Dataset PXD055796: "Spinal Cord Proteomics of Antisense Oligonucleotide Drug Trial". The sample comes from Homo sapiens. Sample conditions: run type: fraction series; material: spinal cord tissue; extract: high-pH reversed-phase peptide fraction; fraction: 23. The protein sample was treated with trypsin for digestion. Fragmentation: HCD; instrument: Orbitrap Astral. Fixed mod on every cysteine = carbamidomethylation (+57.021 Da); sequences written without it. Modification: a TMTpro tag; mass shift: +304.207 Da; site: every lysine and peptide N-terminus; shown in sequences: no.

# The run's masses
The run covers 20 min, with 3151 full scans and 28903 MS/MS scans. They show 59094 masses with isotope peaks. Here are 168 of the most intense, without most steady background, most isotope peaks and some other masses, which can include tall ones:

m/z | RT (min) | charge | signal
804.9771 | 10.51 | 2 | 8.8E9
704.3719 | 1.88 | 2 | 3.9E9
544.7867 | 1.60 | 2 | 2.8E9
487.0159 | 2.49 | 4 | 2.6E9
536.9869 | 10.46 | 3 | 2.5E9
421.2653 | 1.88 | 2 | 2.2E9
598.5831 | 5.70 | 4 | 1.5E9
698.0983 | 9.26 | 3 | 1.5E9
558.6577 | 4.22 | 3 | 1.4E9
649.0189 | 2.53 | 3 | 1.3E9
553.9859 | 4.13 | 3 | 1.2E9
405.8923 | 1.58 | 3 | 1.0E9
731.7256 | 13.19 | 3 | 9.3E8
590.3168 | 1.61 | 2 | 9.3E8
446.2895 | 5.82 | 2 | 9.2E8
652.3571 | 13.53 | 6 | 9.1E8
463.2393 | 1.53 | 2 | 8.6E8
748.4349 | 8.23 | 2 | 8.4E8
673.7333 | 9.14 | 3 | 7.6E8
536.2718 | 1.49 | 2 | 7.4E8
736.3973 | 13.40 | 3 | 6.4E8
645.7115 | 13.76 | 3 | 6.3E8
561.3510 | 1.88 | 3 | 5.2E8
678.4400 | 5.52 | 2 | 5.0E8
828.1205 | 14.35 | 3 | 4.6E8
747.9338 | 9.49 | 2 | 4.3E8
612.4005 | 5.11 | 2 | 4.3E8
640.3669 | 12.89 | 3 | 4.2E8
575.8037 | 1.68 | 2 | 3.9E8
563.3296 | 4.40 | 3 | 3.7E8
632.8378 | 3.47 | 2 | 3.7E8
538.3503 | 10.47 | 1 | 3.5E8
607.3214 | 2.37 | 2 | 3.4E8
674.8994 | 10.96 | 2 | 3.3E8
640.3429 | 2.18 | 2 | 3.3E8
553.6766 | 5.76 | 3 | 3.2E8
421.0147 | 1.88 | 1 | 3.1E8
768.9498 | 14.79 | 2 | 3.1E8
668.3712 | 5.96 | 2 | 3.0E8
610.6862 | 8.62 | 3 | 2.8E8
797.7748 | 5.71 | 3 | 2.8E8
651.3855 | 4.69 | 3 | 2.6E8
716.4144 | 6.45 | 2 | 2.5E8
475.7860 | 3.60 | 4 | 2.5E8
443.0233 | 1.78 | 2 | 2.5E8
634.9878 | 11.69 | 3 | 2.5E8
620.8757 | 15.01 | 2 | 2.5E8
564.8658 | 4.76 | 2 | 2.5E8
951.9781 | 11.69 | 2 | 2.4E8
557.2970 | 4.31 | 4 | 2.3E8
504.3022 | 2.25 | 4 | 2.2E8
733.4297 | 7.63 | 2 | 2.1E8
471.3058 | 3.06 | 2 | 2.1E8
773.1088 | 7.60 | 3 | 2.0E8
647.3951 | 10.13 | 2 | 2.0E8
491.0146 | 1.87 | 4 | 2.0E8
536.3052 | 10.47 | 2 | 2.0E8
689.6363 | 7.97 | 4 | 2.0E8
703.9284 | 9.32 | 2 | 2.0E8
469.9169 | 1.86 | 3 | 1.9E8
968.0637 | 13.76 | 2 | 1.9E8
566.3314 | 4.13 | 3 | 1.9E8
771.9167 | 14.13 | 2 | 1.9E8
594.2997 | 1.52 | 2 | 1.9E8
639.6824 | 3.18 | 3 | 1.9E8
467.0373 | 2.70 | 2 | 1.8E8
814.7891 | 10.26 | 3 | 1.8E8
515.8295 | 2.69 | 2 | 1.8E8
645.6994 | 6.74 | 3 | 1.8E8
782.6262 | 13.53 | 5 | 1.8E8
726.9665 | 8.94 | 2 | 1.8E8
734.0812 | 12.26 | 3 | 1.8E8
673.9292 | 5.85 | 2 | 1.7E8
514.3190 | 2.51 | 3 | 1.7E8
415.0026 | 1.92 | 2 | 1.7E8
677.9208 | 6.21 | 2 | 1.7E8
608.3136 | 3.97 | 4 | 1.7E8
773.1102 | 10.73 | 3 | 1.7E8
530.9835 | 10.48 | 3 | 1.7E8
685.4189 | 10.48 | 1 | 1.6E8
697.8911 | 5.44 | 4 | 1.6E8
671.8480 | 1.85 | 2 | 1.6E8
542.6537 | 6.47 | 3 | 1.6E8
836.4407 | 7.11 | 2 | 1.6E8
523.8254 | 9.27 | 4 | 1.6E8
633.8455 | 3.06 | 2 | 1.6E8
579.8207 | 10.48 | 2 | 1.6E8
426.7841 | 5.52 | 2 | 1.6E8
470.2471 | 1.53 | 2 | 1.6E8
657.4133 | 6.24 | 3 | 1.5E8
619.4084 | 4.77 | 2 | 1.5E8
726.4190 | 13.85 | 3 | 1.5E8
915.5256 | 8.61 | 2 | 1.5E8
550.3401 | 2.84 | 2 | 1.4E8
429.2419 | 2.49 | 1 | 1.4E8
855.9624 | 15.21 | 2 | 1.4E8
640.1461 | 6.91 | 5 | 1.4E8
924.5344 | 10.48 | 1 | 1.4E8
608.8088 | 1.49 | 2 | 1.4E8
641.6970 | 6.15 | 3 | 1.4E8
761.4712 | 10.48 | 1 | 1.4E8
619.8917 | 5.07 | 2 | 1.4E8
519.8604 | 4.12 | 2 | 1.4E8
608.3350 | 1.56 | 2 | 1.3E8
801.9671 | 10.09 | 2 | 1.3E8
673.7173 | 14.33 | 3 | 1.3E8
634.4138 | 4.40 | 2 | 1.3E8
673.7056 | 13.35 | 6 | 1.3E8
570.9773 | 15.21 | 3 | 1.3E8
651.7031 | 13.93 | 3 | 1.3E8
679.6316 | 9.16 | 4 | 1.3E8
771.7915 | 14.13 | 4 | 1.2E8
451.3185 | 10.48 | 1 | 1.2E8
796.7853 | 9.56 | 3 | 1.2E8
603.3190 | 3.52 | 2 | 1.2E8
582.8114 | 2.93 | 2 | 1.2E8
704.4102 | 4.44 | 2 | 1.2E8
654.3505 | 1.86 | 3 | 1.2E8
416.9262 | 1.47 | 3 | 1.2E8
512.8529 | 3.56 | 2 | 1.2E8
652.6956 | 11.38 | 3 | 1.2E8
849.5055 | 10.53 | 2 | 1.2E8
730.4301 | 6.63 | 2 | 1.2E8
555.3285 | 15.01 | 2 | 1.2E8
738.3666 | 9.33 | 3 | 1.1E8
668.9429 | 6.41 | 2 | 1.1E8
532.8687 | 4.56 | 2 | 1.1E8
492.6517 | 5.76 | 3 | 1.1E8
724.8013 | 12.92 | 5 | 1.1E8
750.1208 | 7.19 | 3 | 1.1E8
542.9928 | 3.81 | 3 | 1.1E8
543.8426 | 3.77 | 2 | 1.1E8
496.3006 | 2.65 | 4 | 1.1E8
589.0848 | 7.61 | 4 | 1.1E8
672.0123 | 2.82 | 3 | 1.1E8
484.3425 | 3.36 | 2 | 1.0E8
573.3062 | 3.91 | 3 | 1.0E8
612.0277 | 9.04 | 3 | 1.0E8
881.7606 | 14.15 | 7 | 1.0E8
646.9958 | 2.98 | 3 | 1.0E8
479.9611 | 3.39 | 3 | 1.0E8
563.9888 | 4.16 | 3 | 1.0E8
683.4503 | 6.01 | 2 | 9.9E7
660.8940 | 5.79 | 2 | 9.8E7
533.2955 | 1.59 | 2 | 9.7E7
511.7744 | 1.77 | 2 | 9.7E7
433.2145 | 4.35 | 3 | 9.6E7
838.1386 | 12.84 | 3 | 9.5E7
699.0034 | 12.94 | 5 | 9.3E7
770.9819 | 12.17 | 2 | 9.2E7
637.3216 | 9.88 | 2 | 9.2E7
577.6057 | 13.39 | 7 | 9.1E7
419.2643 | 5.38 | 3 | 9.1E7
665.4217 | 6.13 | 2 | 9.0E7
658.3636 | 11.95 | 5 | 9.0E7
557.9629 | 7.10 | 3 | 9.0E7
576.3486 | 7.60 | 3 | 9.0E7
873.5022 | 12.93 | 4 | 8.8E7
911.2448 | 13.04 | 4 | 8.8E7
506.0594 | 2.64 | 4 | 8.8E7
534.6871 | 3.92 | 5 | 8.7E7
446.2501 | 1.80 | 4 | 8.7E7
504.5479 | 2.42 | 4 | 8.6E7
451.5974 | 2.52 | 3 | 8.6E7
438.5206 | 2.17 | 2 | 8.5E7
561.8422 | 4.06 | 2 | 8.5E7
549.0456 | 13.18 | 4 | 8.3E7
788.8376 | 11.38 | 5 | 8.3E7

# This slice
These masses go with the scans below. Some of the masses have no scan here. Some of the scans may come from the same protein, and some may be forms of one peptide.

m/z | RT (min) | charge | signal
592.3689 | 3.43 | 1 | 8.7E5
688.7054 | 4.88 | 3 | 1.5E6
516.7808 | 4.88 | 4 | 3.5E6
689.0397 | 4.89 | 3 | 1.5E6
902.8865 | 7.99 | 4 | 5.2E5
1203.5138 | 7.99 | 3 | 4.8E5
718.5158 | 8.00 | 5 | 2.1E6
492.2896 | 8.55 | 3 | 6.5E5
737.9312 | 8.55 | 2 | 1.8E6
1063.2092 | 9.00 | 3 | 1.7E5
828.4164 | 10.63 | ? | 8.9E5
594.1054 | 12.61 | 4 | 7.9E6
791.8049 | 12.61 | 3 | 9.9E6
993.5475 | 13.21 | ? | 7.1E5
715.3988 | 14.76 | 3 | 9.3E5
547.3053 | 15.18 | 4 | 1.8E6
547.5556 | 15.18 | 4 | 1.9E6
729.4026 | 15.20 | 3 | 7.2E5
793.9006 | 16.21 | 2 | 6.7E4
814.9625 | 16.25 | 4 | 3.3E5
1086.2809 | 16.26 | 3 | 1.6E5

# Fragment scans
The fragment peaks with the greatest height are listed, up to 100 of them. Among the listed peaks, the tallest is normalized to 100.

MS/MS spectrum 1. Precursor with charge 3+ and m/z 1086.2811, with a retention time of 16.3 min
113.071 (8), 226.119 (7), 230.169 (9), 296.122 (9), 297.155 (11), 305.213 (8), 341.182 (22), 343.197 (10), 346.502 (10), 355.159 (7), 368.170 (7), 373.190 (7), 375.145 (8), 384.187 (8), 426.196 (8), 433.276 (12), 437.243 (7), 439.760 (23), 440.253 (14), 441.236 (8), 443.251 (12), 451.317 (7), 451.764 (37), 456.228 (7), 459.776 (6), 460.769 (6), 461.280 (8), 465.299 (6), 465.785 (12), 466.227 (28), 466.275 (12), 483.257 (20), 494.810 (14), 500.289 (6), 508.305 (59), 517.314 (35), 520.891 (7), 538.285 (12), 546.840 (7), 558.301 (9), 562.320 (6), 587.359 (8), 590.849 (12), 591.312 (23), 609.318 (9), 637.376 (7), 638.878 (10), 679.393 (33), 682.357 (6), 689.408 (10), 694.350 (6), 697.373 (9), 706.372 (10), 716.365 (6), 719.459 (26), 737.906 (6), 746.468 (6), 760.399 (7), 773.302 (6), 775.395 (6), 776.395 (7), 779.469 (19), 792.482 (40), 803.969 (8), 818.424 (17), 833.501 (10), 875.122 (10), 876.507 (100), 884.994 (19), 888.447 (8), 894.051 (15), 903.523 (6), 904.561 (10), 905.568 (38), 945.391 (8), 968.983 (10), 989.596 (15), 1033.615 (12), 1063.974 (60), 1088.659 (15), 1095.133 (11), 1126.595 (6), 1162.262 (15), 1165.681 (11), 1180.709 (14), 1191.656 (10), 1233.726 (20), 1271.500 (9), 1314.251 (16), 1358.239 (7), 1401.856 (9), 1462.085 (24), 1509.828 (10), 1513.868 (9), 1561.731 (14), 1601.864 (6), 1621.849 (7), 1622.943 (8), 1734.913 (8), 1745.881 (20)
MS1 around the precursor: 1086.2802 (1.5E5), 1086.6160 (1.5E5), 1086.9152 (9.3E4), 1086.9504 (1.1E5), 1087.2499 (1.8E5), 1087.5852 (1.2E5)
Best hit: STLINSLFLTDLYPERVIPGAAEK with an M+1 precursor
Match confidence: 90%
Protein: Septin-2 (SEPTIN2, Q15019)
Fragment annotation: 305.213 tag ion; 451.317 y1; 465.299 a2; 719.459 b4; 833.501 b5; 876.507 y6; 989.596 y7; 1033.615 b7; 1088.659 y8; 1509.828 b11

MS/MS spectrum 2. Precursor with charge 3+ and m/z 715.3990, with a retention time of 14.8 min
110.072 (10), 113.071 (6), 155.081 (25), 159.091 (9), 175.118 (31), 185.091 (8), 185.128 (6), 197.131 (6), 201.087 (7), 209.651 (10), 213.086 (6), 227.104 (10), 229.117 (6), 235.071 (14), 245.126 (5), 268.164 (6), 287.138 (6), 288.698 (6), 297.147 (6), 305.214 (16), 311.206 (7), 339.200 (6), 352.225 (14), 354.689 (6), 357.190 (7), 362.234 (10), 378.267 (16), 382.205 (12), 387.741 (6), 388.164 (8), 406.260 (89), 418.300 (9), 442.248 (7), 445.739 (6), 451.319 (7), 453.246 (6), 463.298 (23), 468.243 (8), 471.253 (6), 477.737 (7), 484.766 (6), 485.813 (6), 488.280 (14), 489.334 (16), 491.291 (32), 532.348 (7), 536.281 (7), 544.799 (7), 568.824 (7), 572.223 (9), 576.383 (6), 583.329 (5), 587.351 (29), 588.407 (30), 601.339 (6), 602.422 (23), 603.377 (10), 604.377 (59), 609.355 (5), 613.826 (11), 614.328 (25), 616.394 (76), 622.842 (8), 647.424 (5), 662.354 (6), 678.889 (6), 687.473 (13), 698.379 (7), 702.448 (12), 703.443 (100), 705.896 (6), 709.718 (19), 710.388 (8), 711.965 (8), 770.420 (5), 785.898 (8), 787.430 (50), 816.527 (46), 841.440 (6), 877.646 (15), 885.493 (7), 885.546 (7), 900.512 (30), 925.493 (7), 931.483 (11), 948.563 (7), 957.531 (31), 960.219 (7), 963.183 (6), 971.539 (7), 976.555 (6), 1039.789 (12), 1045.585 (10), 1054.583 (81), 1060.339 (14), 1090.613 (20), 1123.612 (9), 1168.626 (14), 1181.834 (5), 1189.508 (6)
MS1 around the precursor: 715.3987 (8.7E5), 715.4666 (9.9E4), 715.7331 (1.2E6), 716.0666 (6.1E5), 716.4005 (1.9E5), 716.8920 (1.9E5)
Best hit: WLVLCNPGLAEVIAER
Match confidence: 99%
Protein: Glycogen phosphorylase, muscle form (PYGM, P11217)
Fragment annotation: 155.081 int PG; 159.091 immonium W; 175.118 y1; 185.128 int LA; 201.087 int AE; 229.117 int EV; 268.164 int PGL; 305.214 tag ion; 339.200 int PGLA; 357.190 y3-H2O; 382.205 int NPGL; 388.164 int LCN; 442.248 y8-NH3++; 463.298 a1; 468.243 int PGLAE; 471.253 y4-NH3; 488.280 y4; 491.291 b1; 576.383 a2; 587.351 y5; 604.377 b2; 698.379 y6-H2O; 703.443 b3; 709.718 precursor-NH3+++; 787.430 y7; 816.527 b4; 900.512 y8; 948.563 a5; 957.531 y9; 976.555 b5; 1054.583 y10; 1168.626 y11

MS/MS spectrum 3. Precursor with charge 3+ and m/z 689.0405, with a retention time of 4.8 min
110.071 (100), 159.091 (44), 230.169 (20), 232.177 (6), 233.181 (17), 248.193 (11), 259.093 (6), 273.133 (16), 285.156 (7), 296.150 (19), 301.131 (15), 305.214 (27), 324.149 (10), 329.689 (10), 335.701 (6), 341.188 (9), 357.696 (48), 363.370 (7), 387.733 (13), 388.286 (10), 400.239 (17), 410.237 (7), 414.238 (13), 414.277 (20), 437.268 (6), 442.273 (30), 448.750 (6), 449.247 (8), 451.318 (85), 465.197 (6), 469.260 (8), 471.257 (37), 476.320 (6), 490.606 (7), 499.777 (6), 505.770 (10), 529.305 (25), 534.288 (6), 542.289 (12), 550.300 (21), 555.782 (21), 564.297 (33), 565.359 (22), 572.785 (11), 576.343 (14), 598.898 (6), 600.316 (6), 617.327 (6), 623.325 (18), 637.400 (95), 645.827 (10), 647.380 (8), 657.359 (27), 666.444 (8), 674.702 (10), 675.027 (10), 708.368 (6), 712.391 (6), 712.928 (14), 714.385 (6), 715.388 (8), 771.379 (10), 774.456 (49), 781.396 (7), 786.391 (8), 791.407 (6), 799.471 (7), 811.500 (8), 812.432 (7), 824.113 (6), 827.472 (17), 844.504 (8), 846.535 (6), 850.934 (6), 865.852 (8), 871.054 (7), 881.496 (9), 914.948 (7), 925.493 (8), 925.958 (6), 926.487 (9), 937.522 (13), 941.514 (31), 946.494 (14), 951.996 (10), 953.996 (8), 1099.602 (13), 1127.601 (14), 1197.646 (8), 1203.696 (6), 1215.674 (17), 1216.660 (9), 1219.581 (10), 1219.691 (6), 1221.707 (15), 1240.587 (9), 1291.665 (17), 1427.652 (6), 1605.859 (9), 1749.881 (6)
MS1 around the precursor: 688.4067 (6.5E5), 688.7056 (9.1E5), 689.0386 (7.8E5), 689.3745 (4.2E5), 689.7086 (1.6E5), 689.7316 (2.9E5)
Best hit: HSQGINWYHWK with an M+1 precursor
Match confidence: 99%
Protein: Tenascin-R (TNR, Q92752)
Fragment annotation: 110.071 immonium H; 159.091 immonium W; 273.133 int NW-CO; 285.156 int GIN; 301.131 int NW; 305.214 tag ion; 357.696 b4++; 387.733 y3++; 414.238 b5++; 414.277 a1; 442.273 b1; 451.318 y1; 469.260 y4++; 471.257 b6++; 529.305 b2; 555.782 b7-NH3++; 564.297 b7++; 637.400 y2; 645.827 b8++; 657.359 b3; 714.385 b4; 715.388 b4 isotope; 774.456 y3; 799.471 a5; 827.472 b5; 937.522 y4; 941.514 b6; 1099.602 a7; 1127.601 b7

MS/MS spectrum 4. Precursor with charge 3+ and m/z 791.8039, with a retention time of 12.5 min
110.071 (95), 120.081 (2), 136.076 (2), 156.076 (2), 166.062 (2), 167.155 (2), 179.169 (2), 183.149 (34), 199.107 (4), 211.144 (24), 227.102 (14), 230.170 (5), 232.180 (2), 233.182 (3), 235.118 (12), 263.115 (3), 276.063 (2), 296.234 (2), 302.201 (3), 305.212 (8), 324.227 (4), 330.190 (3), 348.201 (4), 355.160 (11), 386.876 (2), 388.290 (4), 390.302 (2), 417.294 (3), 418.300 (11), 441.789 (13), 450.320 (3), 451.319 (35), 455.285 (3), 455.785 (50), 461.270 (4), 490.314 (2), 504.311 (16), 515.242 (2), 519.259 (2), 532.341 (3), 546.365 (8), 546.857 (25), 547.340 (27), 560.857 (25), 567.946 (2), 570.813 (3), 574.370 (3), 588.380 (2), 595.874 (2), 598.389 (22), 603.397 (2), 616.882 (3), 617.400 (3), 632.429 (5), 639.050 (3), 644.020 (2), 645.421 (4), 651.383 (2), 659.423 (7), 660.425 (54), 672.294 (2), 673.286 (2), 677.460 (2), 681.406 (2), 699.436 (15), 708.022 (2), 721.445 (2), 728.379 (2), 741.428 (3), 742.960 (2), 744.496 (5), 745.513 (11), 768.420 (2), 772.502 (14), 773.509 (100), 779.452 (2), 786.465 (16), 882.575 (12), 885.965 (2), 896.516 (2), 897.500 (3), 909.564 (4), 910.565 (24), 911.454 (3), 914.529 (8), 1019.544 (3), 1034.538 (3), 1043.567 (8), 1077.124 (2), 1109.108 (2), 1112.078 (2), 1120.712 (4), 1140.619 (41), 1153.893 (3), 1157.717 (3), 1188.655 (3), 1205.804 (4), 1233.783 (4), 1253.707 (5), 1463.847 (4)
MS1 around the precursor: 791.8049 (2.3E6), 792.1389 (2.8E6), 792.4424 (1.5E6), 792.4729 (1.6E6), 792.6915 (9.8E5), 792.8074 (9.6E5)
Best hit: LELLHPIIPEQSTFK
Match confidence: 99%
Protein: Protein SGT1 homolog (SUGT1, Q9Y2Z0)
Fragment annotation: 110.071 immonium H; 120.081 immonium F; 183.149 int PI-CO; 199.107 int PE-CO; 211.144 int PI; 227.102 int PE; 235.118 int HP; 305.212 tag ion; 324.227 int PII; 348.201 int LHP; 355.160 int PEQ; 390.302 a1; 418.300 b1; 451.319 y1; 455.785 b5++; 504.311 b6++; 547.340 b2; 560.857 b7++; 570.813 y7++; 598.389 y2; 617.400 b8++; 632.429 a3; 660.425 b3; 699.436 y3; 721.445 b10-H2O++; 745.513 a4; 773.509 b4; 786.465 y4; 882.575 a5; 896.516 y5-H2O; 897.500 y5-NH3; 910.565 b5; 914.529 y5; 1043.567 y6; 1120.712 b7; 1140.619 y7; 1233.783 b8; 1253.707 y8; 1463.847 y10

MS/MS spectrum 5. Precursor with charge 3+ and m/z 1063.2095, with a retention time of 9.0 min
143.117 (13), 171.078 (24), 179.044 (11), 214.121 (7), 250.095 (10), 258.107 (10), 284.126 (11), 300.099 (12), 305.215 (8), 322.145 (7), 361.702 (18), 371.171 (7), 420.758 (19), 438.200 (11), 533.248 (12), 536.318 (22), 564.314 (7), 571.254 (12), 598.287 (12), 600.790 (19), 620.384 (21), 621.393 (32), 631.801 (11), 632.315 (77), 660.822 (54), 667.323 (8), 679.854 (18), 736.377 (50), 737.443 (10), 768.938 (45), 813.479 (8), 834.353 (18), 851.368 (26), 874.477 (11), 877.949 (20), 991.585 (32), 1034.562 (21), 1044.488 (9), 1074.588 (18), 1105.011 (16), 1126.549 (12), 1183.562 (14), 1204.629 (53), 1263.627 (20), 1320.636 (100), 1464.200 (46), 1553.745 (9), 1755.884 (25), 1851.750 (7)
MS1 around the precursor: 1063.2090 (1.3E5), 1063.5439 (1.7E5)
Best hit: MGATGPMGQQGIP(+15.99)GIP(+15.99)GPP(+15.99)GPMGQP(+15.99)GK
Match confidence: 35%
Protein: Collagen alpha-1(XVI) chain (COL16A1, Q07092), if the peptide is right
Fragment annotation: 305.215 tag ion; 438.200 int P(+15.99)GPP(+15.99)G; 536.318 a3; 564.314 b3; 621.393 y3; 679.854 y11++; 736.377 y12++; 877.949 y15++; 1034.562 y7; 1204.629 y9; 1263.627 b10; 1320.636 b11

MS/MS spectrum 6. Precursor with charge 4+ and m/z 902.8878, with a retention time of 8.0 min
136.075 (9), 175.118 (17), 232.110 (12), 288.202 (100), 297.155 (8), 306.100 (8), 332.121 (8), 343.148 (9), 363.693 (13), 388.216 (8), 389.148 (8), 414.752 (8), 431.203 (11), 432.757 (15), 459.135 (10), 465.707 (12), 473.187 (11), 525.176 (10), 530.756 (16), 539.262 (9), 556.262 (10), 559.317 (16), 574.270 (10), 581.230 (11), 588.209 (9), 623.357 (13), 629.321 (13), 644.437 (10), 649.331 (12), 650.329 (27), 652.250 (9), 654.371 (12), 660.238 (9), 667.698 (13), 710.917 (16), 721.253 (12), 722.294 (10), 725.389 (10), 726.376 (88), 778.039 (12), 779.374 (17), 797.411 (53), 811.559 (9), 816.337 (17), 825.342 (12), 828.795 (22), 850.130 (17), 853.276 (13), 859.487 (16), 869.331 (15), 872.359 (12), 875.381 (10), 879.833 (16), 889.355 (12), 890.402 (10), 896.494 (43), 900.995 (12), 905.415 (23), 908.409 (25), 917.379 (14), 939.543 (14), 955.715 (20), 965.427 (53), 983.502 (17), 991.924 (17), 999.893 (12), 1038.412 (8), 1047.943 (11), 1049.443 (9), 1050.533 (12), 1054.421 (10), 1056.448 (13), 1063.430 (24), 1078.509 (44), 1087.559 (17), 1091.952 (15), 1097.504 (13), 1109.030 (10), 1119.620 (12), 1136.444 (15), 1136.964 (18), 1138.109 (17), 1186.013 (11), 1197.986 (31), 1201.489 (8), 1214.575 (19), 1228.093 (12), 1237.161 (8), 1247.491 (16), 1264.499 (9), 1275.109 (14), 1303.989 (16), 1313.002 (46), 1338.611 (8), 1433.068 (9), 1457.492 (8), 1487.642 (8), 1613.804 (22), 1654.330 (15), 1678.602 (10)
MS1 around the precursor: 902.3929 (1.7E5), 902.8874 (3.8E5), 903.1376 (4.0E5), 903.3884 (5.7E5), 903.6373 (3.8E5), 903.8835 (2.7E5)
Best hit: GQCEEGLCVCEEGYQGPDCSAVAPPEDLR and a sodium ion in place of a proton (+21.982 Da), position not fixed by the fragments
Match confidence: 90%
Protein: Tenascin-R (TNR, Q92752)
Fragment annotation: 136.075 immonium Y; 175.118 y1; 288.202 y2; 363.693 y6++; 389.148 int VCE; 629.321 y5; 650.329 b3; 726.376 y6; 779.374 b4; 797.411 y7; 890.402 b5-H2O; 896.494 y8; 908.409 b5; 965.427 b6; 991.924 y18++; 1047.943 y19-NH3++; 1056.448 y19++; 1078.509 b7; 1186.013 y21++; 1214.575 y11

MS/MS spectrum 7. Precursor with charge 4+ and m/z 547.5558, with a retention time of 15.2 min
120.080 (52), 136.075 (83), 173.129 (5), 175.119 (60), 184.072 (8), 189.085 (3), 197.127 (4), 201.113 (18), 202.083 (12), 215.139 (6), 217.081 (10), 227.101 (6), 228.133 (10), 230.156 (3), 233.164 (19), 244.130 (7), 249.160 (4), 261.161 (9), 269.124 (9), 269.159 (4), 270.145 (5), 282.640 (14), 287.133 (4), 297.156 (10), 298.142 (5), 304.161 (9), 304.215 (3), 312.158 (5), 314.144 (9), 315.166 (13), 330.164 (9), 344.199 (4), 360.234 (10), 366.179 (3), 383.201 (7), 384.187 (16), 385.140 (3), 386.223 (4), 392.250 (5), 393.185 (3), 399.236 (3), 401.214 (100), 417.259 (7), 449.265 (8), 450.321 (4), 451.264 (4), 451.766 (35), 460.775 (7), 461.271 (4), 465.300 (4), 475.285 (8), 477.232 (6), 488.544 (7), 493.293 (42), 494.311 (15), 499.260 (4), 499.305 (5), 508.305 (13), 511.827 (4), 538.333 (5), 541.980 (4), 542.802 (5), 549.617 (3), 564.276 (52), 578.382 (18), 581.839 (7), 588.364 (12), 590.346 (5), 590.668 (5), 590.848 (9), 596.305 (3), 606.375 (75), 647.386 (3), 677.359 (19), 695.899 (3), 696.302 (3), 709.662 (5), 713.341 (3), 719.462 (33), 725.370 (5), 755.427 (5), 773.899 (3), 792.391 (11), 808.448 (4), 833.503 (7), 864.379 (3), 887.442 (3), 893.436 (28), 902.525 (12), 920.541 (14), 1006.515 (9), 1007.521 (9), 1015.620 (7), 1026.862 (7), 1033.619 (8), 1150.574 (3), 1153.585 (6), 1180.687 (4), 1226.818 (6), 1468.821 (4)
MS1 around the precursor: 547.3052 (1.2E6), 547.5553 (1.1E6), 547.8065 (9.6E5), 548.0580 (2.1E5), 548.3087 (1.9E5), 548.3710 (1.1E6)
Best hit: STLINSLFLTDLYPER with an M+1 precursor
Match confidence: 99%
Protein: Septin-2 (SEPTIN2, Q15019)
Fragment annotation: 120.080 immonium F; 136.075 immonium Y; 175.119 y1; 184.072 int NS-H2O; 189.085 int TD-CO; 197.127 int TL-H2O; 201.113 y3++; 202.083 int NS; 215.139 int TL; 217.081 int TD; 227.101 int PE; 228.133 int IN; 233.164 int LF-CO; 261.161 int LF; 282.640 y4++; 287.133 y2-NH3; 297.156 int INS-H2O; 304.161 y2; 315.166 int INS; 330.164 int LTD; 383.201 y3-H2O; 384.187 y3-NH3; 392.250 b1; 401.214 y3; 461.271 int SLFL; 465.300 a2; 475.285 b2-H2O; 477.232 int FLTD; 493.293 b2; 542.802 precursor-H2O++++; 564.276 y4; 578.382 a3; 588.364 b3-H2O; 606.375 b3; 677.359 y5; 719.462 b4; 725.370 y12-H2O++; 792.391 y6; 833.503 b5; 893.436 y7; 902.525 b6-H2O; 920.541 b6; 1006.515 y8; 1007.521 y8 isotope; 1033.619 b7; 1153.585 y9; 1180.687 b8

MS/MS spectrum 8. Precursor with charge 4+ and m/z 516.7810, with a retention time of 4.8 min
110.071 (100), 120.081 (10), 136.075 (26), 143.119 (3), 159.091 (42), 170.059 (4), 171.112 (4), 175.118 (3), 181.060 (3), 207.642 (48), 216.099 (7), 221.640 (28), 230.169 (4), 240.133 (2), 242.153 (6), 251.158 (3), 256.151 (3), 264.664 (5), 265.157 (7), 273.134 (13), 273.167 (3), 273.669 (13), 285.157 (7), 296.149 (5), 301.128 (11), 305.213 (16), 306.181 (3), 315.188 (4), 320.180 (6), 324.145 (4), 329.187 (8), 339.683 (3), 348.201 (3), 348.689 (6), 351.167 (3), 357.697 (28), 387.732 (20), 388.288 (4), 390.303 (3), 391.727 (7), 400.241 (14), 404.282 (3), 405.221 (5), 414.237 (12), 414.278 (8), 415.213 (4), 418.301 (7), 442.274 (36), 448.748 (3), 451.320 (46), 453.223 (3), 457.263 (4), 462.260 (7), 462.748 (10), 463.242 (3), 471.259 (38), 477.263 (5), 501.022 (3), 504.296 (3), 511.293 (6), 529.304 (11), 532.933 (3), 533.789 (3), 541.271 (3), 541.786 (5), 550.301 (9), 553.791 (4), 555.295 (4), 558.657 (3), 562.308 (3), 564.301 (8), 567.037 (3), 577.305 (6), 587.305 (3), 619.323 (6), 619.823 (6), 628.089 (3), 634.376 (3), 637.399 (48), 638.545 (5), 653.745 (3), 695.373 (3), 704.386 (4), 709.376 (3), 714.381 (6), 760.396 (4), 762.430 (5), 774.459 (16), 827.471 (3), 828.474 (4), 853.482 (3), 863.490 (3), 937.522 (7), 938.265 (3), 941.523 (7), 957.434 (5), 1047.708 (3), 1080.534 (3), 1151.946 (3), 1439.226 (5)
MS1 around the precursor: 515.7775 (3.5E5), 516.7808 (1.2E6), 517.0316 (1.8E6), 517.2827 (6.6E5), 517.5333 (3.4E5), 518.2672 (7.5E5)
Best hit: HSQGINWYHWK
Match confidence: 99%
Protein: Tenascin-R (TNR, Q92752)
Fragment annotation: 110.071 immonium H; 136.075 immonium Y; 143.119 int GI-CO; 159.091 immonium W; 171.112 int GI; 216.099 int SQ; 221.640 b1++; 256.151 b2-H2O++; 265.157 b2++; 273.134 int NW-CO; 285.157 int GIN; 296.149 int HW-CO; 301.128 int NW; 305.213 tag ion; 320.180 b3-H2O++; 324.145 int HW; 329.187 b3++; 348.689 b4-H2O++; 357.697 b4++; 387.732 y3++; 414.237 b5++; 414.278 a1; 442.274 b1; 451.320 y1; 462.260 b6-H2O++; 462.748 b6-NH3++; 471.259 b6++; 511.293 b2-H2O; 529.304 b2; 553.791 y5-NH3++; 555.295 b7-H2O++; 562.308 y5++; 564.301 b7++; 619.323 y6++; 619.823 y6++ isotope; 637.399 y2; 704.386 y8++; 714.381 b4; 774.459 y3; 827.471 b5; 937.522 y4; 941.523 b6

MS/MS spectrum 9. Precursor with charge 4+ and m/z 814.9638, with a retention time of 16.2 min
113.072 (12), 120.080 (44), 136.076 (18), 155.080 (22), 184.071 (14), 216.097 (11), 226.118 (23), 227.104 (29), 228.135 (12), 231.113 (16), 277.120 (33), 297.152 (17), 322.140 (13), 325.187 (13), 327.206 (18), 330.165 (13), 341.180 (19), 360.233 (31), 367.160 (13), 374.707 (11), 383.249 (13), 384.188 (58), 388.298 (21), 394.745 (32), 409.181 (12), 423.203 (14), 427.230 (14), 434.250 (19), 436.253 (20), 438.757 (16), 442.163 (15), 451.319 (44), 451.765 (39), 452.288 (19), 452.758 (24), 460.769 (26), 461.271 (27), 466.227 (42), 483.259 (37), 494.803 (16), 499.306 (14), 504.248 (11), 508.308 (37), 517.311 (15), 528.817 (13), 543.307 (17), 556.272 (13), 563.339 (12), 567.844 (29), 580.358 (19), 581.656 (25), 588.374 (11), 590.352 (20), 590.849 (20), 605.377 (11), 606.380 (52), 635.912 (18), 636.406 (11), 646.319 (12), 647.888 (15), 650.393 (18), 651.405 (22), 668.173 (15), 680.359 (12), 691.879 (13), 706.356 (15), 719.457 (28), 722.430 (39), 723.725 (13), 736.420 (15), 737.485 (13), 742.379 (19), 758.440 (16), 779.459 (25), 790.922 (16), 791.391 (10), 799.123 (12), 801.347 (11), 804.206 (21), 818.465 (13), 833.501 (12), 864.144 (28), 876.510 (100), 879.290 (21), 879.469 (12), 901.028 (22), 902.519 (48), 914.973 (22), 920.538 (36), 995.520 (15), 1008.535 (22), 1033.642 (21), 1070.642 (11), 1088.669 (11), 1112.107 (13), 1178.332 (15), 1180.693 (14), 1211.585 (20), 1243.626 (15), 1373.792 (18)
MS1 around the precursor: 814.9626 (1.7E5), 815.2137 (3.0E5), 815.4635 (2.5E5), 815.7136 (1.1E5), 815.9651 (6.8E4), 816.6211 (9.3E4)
Best hit: STLINSLFLTDLYPERVIPGAAEK with an M+1 precursor
Match confidence: 99%
Protein: Septin-2 (SEPTIN2, Q15019)
Fragment annotation: 120.080 immonium F; 136.076 immonium Y; 226.118 int PGA; 330.165 int LTD; 438.757 y6++; 451.319 y1; 563.339 y2-NH3; 580.358 y2; 588.374 b3-H2O; 606.380 b3; 651.405 y3; 719.457 b4; 722.430 y4; 779.459 y5; 833.501 b5; 876.510 y6; 902.519 b6-H2O; 920.538 b6; 1033.642 b7; 1070.642 y8-H2O; 1088.669 y8; 1112.107 y17++; 1180.693 b8; 1373.792 y10

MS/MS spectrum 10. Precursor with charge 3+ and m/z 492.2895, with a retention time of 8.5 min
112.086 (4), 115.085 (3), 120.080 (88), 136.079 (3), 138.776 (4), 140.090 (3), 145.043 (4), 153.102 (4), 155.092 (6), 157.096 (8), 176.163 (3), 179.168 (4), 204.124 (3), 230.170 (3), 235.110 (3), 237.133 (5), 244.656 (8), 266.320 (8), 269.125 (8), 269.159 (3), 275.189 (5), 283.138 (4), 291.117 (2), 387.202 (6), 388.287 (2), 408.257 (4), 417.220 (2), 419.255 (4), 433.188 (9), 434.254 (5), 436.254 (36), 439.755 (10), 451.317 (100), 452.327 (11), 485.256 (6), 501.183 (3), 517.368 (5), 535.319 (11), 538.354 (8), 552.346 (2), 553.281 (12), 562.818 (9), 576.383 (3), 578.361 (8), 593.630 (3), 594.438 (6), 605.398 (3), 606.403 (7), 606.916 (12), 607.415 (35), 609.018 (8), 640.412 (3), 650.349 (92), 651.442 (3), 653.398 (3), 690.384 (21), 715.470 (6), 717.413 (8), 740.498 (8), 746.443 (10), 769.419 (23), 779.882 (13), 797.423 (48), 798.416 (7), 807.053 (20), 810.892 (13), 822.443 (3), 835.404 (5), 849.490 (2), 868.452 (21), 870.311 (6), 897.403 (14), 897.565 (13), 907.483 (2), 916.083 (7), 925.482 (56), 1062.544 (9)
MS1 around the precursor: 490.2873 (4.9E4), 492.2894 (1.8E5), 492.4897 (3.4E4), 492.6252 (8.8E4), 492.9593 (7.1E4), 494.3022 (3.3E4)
Best hit: MVDFAGVK
Match confidence: 98%
Protein: Catechol O-methyltransferase (COMT, P21964)
Fragment annotation: 120.080 immonium F; 157.096 int GV; 408.257 a1; 436.254 b1; 451.317 y1; 535.319 b2; 607.415 y3; 650.349 b3; 769.419 a4; 797.423 b4; 868.452 b5; 907.483 b6-H2O; 925.482 b6

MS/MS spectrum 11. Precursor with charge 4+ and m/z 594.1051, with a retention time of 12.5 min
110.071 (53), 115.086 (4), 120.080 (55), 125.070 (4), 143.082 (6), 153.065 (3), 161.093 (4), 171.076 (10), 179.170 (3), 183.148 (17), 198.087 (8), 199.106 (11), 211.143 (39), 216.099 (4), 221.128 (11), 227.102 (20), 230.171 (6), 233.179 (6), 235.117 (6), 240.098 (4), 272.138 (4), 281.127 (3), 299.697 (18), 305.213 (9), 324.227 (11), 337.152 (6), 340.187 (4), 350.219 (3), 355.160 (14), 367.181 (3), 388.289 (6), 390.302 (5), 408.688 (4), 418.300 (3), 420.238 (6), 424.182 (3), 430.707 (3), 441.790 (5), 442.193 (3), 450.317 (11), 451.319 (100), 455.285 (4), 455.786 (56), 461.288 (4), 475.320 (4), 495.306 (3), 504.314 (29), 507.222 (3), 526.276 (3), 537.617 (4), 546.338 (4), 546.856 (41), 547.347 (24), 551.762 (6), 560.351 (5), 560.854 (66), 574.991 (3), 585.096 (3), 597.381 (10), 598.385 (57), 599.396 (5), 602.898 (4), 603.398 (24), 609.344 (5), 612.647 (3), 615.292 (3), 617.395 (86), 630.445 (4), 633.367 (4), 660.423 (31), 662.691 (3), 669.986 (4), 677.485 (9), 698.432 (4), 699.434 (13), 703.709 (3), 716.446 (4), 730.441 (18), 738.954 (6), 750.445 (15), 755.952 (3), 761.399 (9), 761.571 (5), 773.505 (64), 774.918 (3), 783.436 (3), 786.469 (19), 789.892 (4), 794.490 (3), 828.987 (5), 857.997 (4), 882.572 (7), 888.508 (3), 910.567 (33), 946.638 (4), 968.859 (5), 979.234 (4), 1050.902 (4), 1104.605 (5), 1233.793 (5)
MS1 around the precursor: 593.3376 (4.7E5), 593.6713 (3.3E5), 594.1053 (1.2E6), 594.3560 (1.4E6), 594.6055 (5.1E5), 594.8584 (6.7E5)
The same neutral mass as scan 4, in a different charge state and at about the same time. The peaks in common include that scan's b6++, b7++, b8, b8++, y1, y2, y3 and y4.
Best hit: LELLHPIIPEQSTFK
Match confidence: 99%
Protein: Protein SGT1 homolog (SUGT1, Q9Y2Z0)
Fragment annotation: 110.071 immonium H; 120.080 immonium F; 183.148 int PI-CO; 198.087 int QS-H2O; 199.106 int PE-CO; 211.143 int PI; 216.099 int QS; 227.102 int PE; 235.117 int HP; 299.697 y2++; 305.213 tag ion; 324.227 int PII; 337.152 int PEQ-H2O; 340.187 int IPE; 350.219 y3++; 355.160 int PEQ; 390.302 a1; 418.300 b1; 442.193 int PEQS; 451.319 y1; 455.786 b5++; 461.288 int LLHP; 495.306 b6-H2O++; 504.314 b6++; 547.347 b2; 560.854 b7++; 598.385 y2; 617.395 b8++; 660.423 b3; 699.434 y3; 730.441 b10++; 773.505 b4; 786.469 y4; 828.987 b12-H2O++; 882.572 a5; 888.508 b13++; 910.567 b5; 1233.793 b8

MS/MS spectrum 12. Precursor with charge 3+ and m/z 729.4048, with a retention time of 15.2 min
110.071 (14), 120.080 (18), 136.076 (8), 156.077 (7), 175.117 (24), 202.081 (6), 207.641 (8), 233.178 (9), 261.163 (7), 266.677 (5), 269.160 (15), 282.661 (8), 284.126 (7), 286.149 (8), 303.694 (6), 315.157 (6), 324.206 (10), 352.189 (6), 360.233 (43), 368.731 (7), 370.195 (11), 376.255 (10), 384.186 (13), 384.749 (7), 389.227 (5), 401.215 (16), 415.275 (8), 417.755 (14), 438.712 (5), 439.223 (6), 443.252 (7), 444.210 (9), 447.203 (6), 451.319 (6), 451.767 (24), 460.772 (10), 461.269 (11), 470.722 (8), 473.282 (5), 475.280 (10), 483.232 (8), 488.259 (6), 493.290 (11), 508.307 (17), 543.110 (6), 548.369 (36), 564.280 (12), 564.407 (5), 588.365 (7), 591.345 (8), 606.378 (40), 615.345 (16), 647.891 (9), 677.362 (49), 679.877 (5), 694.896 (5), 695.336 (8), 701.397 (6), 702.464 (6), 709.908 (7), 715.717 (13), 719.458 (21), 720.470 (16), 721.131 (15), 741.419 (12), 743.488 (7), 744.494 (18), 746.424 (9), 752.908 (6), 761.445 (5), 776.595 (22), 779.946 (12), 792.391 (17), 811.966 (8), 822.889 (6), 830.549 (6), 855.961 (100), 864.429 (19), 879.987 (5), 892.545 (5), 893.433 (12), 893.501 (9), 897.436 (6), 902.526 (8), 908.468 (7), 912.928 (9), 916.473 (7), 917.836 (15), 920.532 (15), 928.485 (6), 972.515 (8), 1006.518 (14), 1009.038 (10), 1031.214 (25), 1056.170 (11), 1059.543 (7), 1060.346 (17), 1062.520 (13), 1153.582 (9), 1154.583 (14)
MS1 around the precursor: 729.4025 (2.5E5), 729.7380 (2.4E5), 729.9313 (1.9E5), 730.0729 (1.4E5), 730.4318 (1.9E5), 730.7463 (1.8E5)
Best hit: STLINSLFLTDLYPER
Match confidence: 99%
Protein: Septin-2 (SEPTIN2, Q15019)
Fragment annotation: 120.080 immonium F; 136.076 immonium Y; 175.117 y1; 286.149 y2-H2O; 384.186 y3-NH3; 401.215 y3; 438.712 y7-NH3++; 443.252 int LTDL; 475.280 b2-H2O; 493.290 b2; 564.280 y4; 588.365 b3-H2O; 606.378 b3; 677.362 y5; 719.458 b4; 792.391 y6; 892.545 a6; 893.433 y7; 902.526 b6-H2O; 920.532 b6; 1006.518 y8; 1153.582 y9

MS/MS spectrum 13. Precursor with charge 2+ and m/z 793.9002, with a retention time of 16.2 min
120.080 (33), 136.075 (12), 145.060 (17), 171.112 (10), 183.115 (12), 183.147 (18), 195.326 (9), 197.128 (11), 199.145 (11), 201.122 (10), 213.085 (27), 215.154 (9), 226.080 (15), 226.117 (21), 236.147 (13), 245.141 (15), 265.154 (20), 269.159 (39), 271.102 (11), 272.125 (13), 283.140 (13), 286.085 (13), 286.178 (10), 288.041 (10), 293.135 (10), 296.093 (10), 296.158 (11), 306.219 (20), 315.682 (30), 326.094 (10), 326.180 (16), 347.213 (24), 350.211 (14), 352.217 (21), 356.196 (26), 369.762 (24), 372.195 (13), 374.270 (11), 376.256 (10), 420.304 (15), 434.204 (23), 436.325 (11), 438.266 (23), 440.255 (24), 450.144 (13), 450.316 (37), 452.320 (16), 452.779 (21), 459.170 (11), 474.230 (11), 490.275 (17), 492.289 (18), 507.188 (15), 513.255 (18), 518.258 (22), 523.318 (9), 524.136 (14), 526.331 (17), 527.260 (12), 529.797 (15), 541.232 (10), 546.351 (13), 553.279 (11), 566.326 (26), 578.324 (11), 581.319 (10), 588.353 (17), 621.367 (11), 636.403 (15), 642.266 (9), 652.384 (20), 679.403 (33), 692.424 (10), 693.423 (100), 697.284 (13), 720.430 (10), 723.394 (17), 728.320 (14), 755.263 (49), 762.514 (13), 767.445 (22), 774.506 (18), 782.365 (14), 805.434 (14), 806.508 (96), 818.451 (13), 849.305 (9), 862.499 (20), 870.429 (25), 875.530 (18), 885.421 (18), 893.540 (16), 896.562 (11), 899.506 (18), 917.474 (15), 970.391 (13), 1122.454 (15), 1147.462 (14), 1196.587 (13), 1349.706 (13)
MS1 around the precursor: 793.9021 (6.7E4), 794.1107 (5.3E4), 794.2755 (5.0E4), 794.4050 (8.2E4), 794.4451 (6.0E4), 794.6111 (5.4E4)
Best hit: not identified

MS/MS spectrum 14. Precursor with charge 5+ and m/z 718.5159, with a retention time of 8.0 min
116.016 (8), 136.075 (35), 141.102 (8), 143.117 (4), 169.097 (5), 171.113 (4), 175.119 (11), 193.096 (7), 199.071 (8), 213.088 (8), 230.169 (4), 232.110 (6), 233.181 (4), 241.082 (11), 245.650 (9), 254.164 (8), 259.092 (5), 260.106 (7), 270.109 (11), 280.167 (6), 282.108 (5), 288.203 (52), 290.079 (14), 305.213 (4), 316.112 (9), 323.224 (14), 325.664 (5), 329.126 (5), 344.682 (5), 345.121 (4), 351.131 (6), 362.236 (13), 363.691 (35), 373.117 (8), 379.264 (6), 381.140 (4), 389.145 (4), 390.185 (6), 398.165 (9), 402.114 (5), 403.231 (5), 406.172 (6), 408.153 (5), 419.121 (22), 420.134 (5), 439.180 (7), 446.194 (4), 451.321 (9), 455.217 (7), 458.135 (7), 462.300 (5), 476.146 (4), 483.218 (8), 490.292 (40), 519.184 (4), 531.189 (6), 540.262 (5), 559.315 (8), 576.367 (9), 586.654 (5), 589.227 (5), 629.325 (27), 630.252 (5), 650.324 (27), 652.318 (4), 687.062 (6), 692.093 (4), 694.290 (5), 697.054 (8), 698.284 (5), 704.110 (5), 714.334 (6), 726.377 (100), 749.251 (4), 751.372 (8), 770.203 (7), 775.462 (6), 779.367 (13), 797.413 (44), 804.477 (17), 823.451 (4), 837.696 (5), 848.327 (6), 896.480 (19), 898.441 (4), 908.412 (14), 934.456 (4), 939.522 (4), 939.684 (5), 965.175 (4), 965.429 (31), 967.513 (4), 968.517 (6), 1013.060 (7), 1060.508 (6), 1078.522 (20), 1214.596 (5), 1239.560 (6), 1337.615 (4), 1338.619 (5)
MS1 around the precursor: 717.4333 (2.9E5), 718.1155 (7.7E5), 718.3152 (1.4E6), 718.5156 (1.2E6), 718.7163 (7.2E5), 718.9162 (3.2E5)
Best hit: GQCEEGLCVCEEGYQGPDCSAVAPPEDLR with an M+2 precursor
Match confidence: 99%
Protein: Tenascin-R (TNR, Q92752)
Fragment annotation: 136.075 immonium Y; 141.102 int AP-CO; 143.117 int GL-CO; 169.097 int AP; 171.113 int GL; 175.119 y1; 213.088 int PD; 232.110 int CV-CO; 241.082 int EE-H2O; 259.092 int EE; 260.106 int CV; 270.109 int GPD; 288.203 y2; 290.079 int CE; 305.213 tag ion; 316.112 int EEG; 362.236 b1; 363.691 y6++; 373.117 int PDC; 398.165 int QGPD; 403.231 y3; 406.172 int GYQG; 419.121 int CEE; 420.134 int CVC; 439.180 int PPED; 462.300 a2; 476.146 int CEEG; 490.292 b2; 531.189 int PDCSA; 629.325 y5; 630.252 int PDCSAV; 650.324 b3; 726.377 y6; 751.372 a4; 779.367 b4; 797.413 y7; 896.480 y8; 908.412 b5; 965.429 b6; 967.513 y9; 968.517 y9 isotope; 1060.508 b7-H2O; 1078.522 b7; 1337.615 b9; 1338.619 b9 isotope

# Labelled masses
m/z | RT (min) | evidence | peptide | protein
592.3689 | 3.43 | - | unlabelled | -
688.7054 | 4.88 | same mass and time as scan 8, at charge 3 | HSQGINWYHWK | TNR
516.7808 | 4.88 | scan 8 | HSQGINWYHWK | TNR
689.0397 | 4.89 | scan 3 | HSQGINWYHWK with an M+1 precursor | TNR
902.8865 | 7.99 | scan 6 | GQCEEGLCVCEEGYQGPDCSAVAPPEDLR + a sodium ion in place of a proton (+21.982 Da) (site open) | TNR
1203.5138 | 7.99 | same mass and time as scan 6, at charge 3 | GQCEEGLCVCEEGYQGPDCSAVAPPEDLR with a sodium ion in place of a proton (+21.982 Da); the site is not settled | TNR
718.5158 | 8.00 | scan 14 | GQCEEGLCVCEEGYQGPDCSAVAPPEDLR with an M+2 precursor | TNR
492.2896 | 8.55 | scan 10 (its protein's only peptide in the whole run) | MVDFAGVK | COMT (rests on one peptide)
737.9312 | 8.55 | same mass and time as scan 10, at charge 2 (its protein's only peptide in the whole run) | MVDFAGVK | COMT (rests on one peptide)
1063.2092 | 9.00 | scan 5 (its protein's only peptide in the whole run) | MGATGPMGQQGIP(+15.99)GIP(+15.99)GPP(+15.99)GPMGQP(+15.99)GK (only a guess) | COL16A1, if the peptide is right (rests on one peptide)
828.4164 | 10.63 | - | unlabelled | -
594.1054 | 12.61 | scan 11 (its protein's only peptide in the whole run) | LELLHPIIPEQSTFK | SUGT1 (rests on one peptide)
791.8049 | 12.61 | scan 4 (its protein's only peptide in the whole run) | LELLHPIIPEQSTFK | SUGT1 (rests on one peptide)
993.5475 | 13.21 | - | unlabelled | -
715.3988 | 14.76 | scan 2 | WLVLCNPGLAEVIAER | PYGM
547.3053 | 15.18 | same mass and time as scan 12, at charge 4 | STLINSLFLTDLYPER | SEPTIN2
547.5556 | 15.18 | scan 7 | STLINSLFLTDLYPER with an M+1 precursor | SEPTIN2
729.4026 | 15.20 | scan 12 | STLINSLFLTDLYPER | SEPTIN2
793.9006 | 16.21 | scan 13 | unlabelled | -
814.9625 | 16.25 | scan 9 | STLINSLFLTDLYPERVIPGAAEK with an M+1 precursor | SEPTIN2
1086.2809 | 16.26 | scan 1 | STLINSLFLTDLYPERVIPGAAEK with an M+1 precursor | SEPTIN2

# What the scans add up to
- Scans 1, 7, 9 and 12: 2 peptides of Septin-2 (SEPTIN2, Q15019). These scans cover residues 51-74 of its 361 residues.
- Scans 3, 6, 8 and 14: 2 peptides of Tenascin-R (TNR, Q92752). These scans cover residues 305-333 and 1317-1327 of its 1358 residues.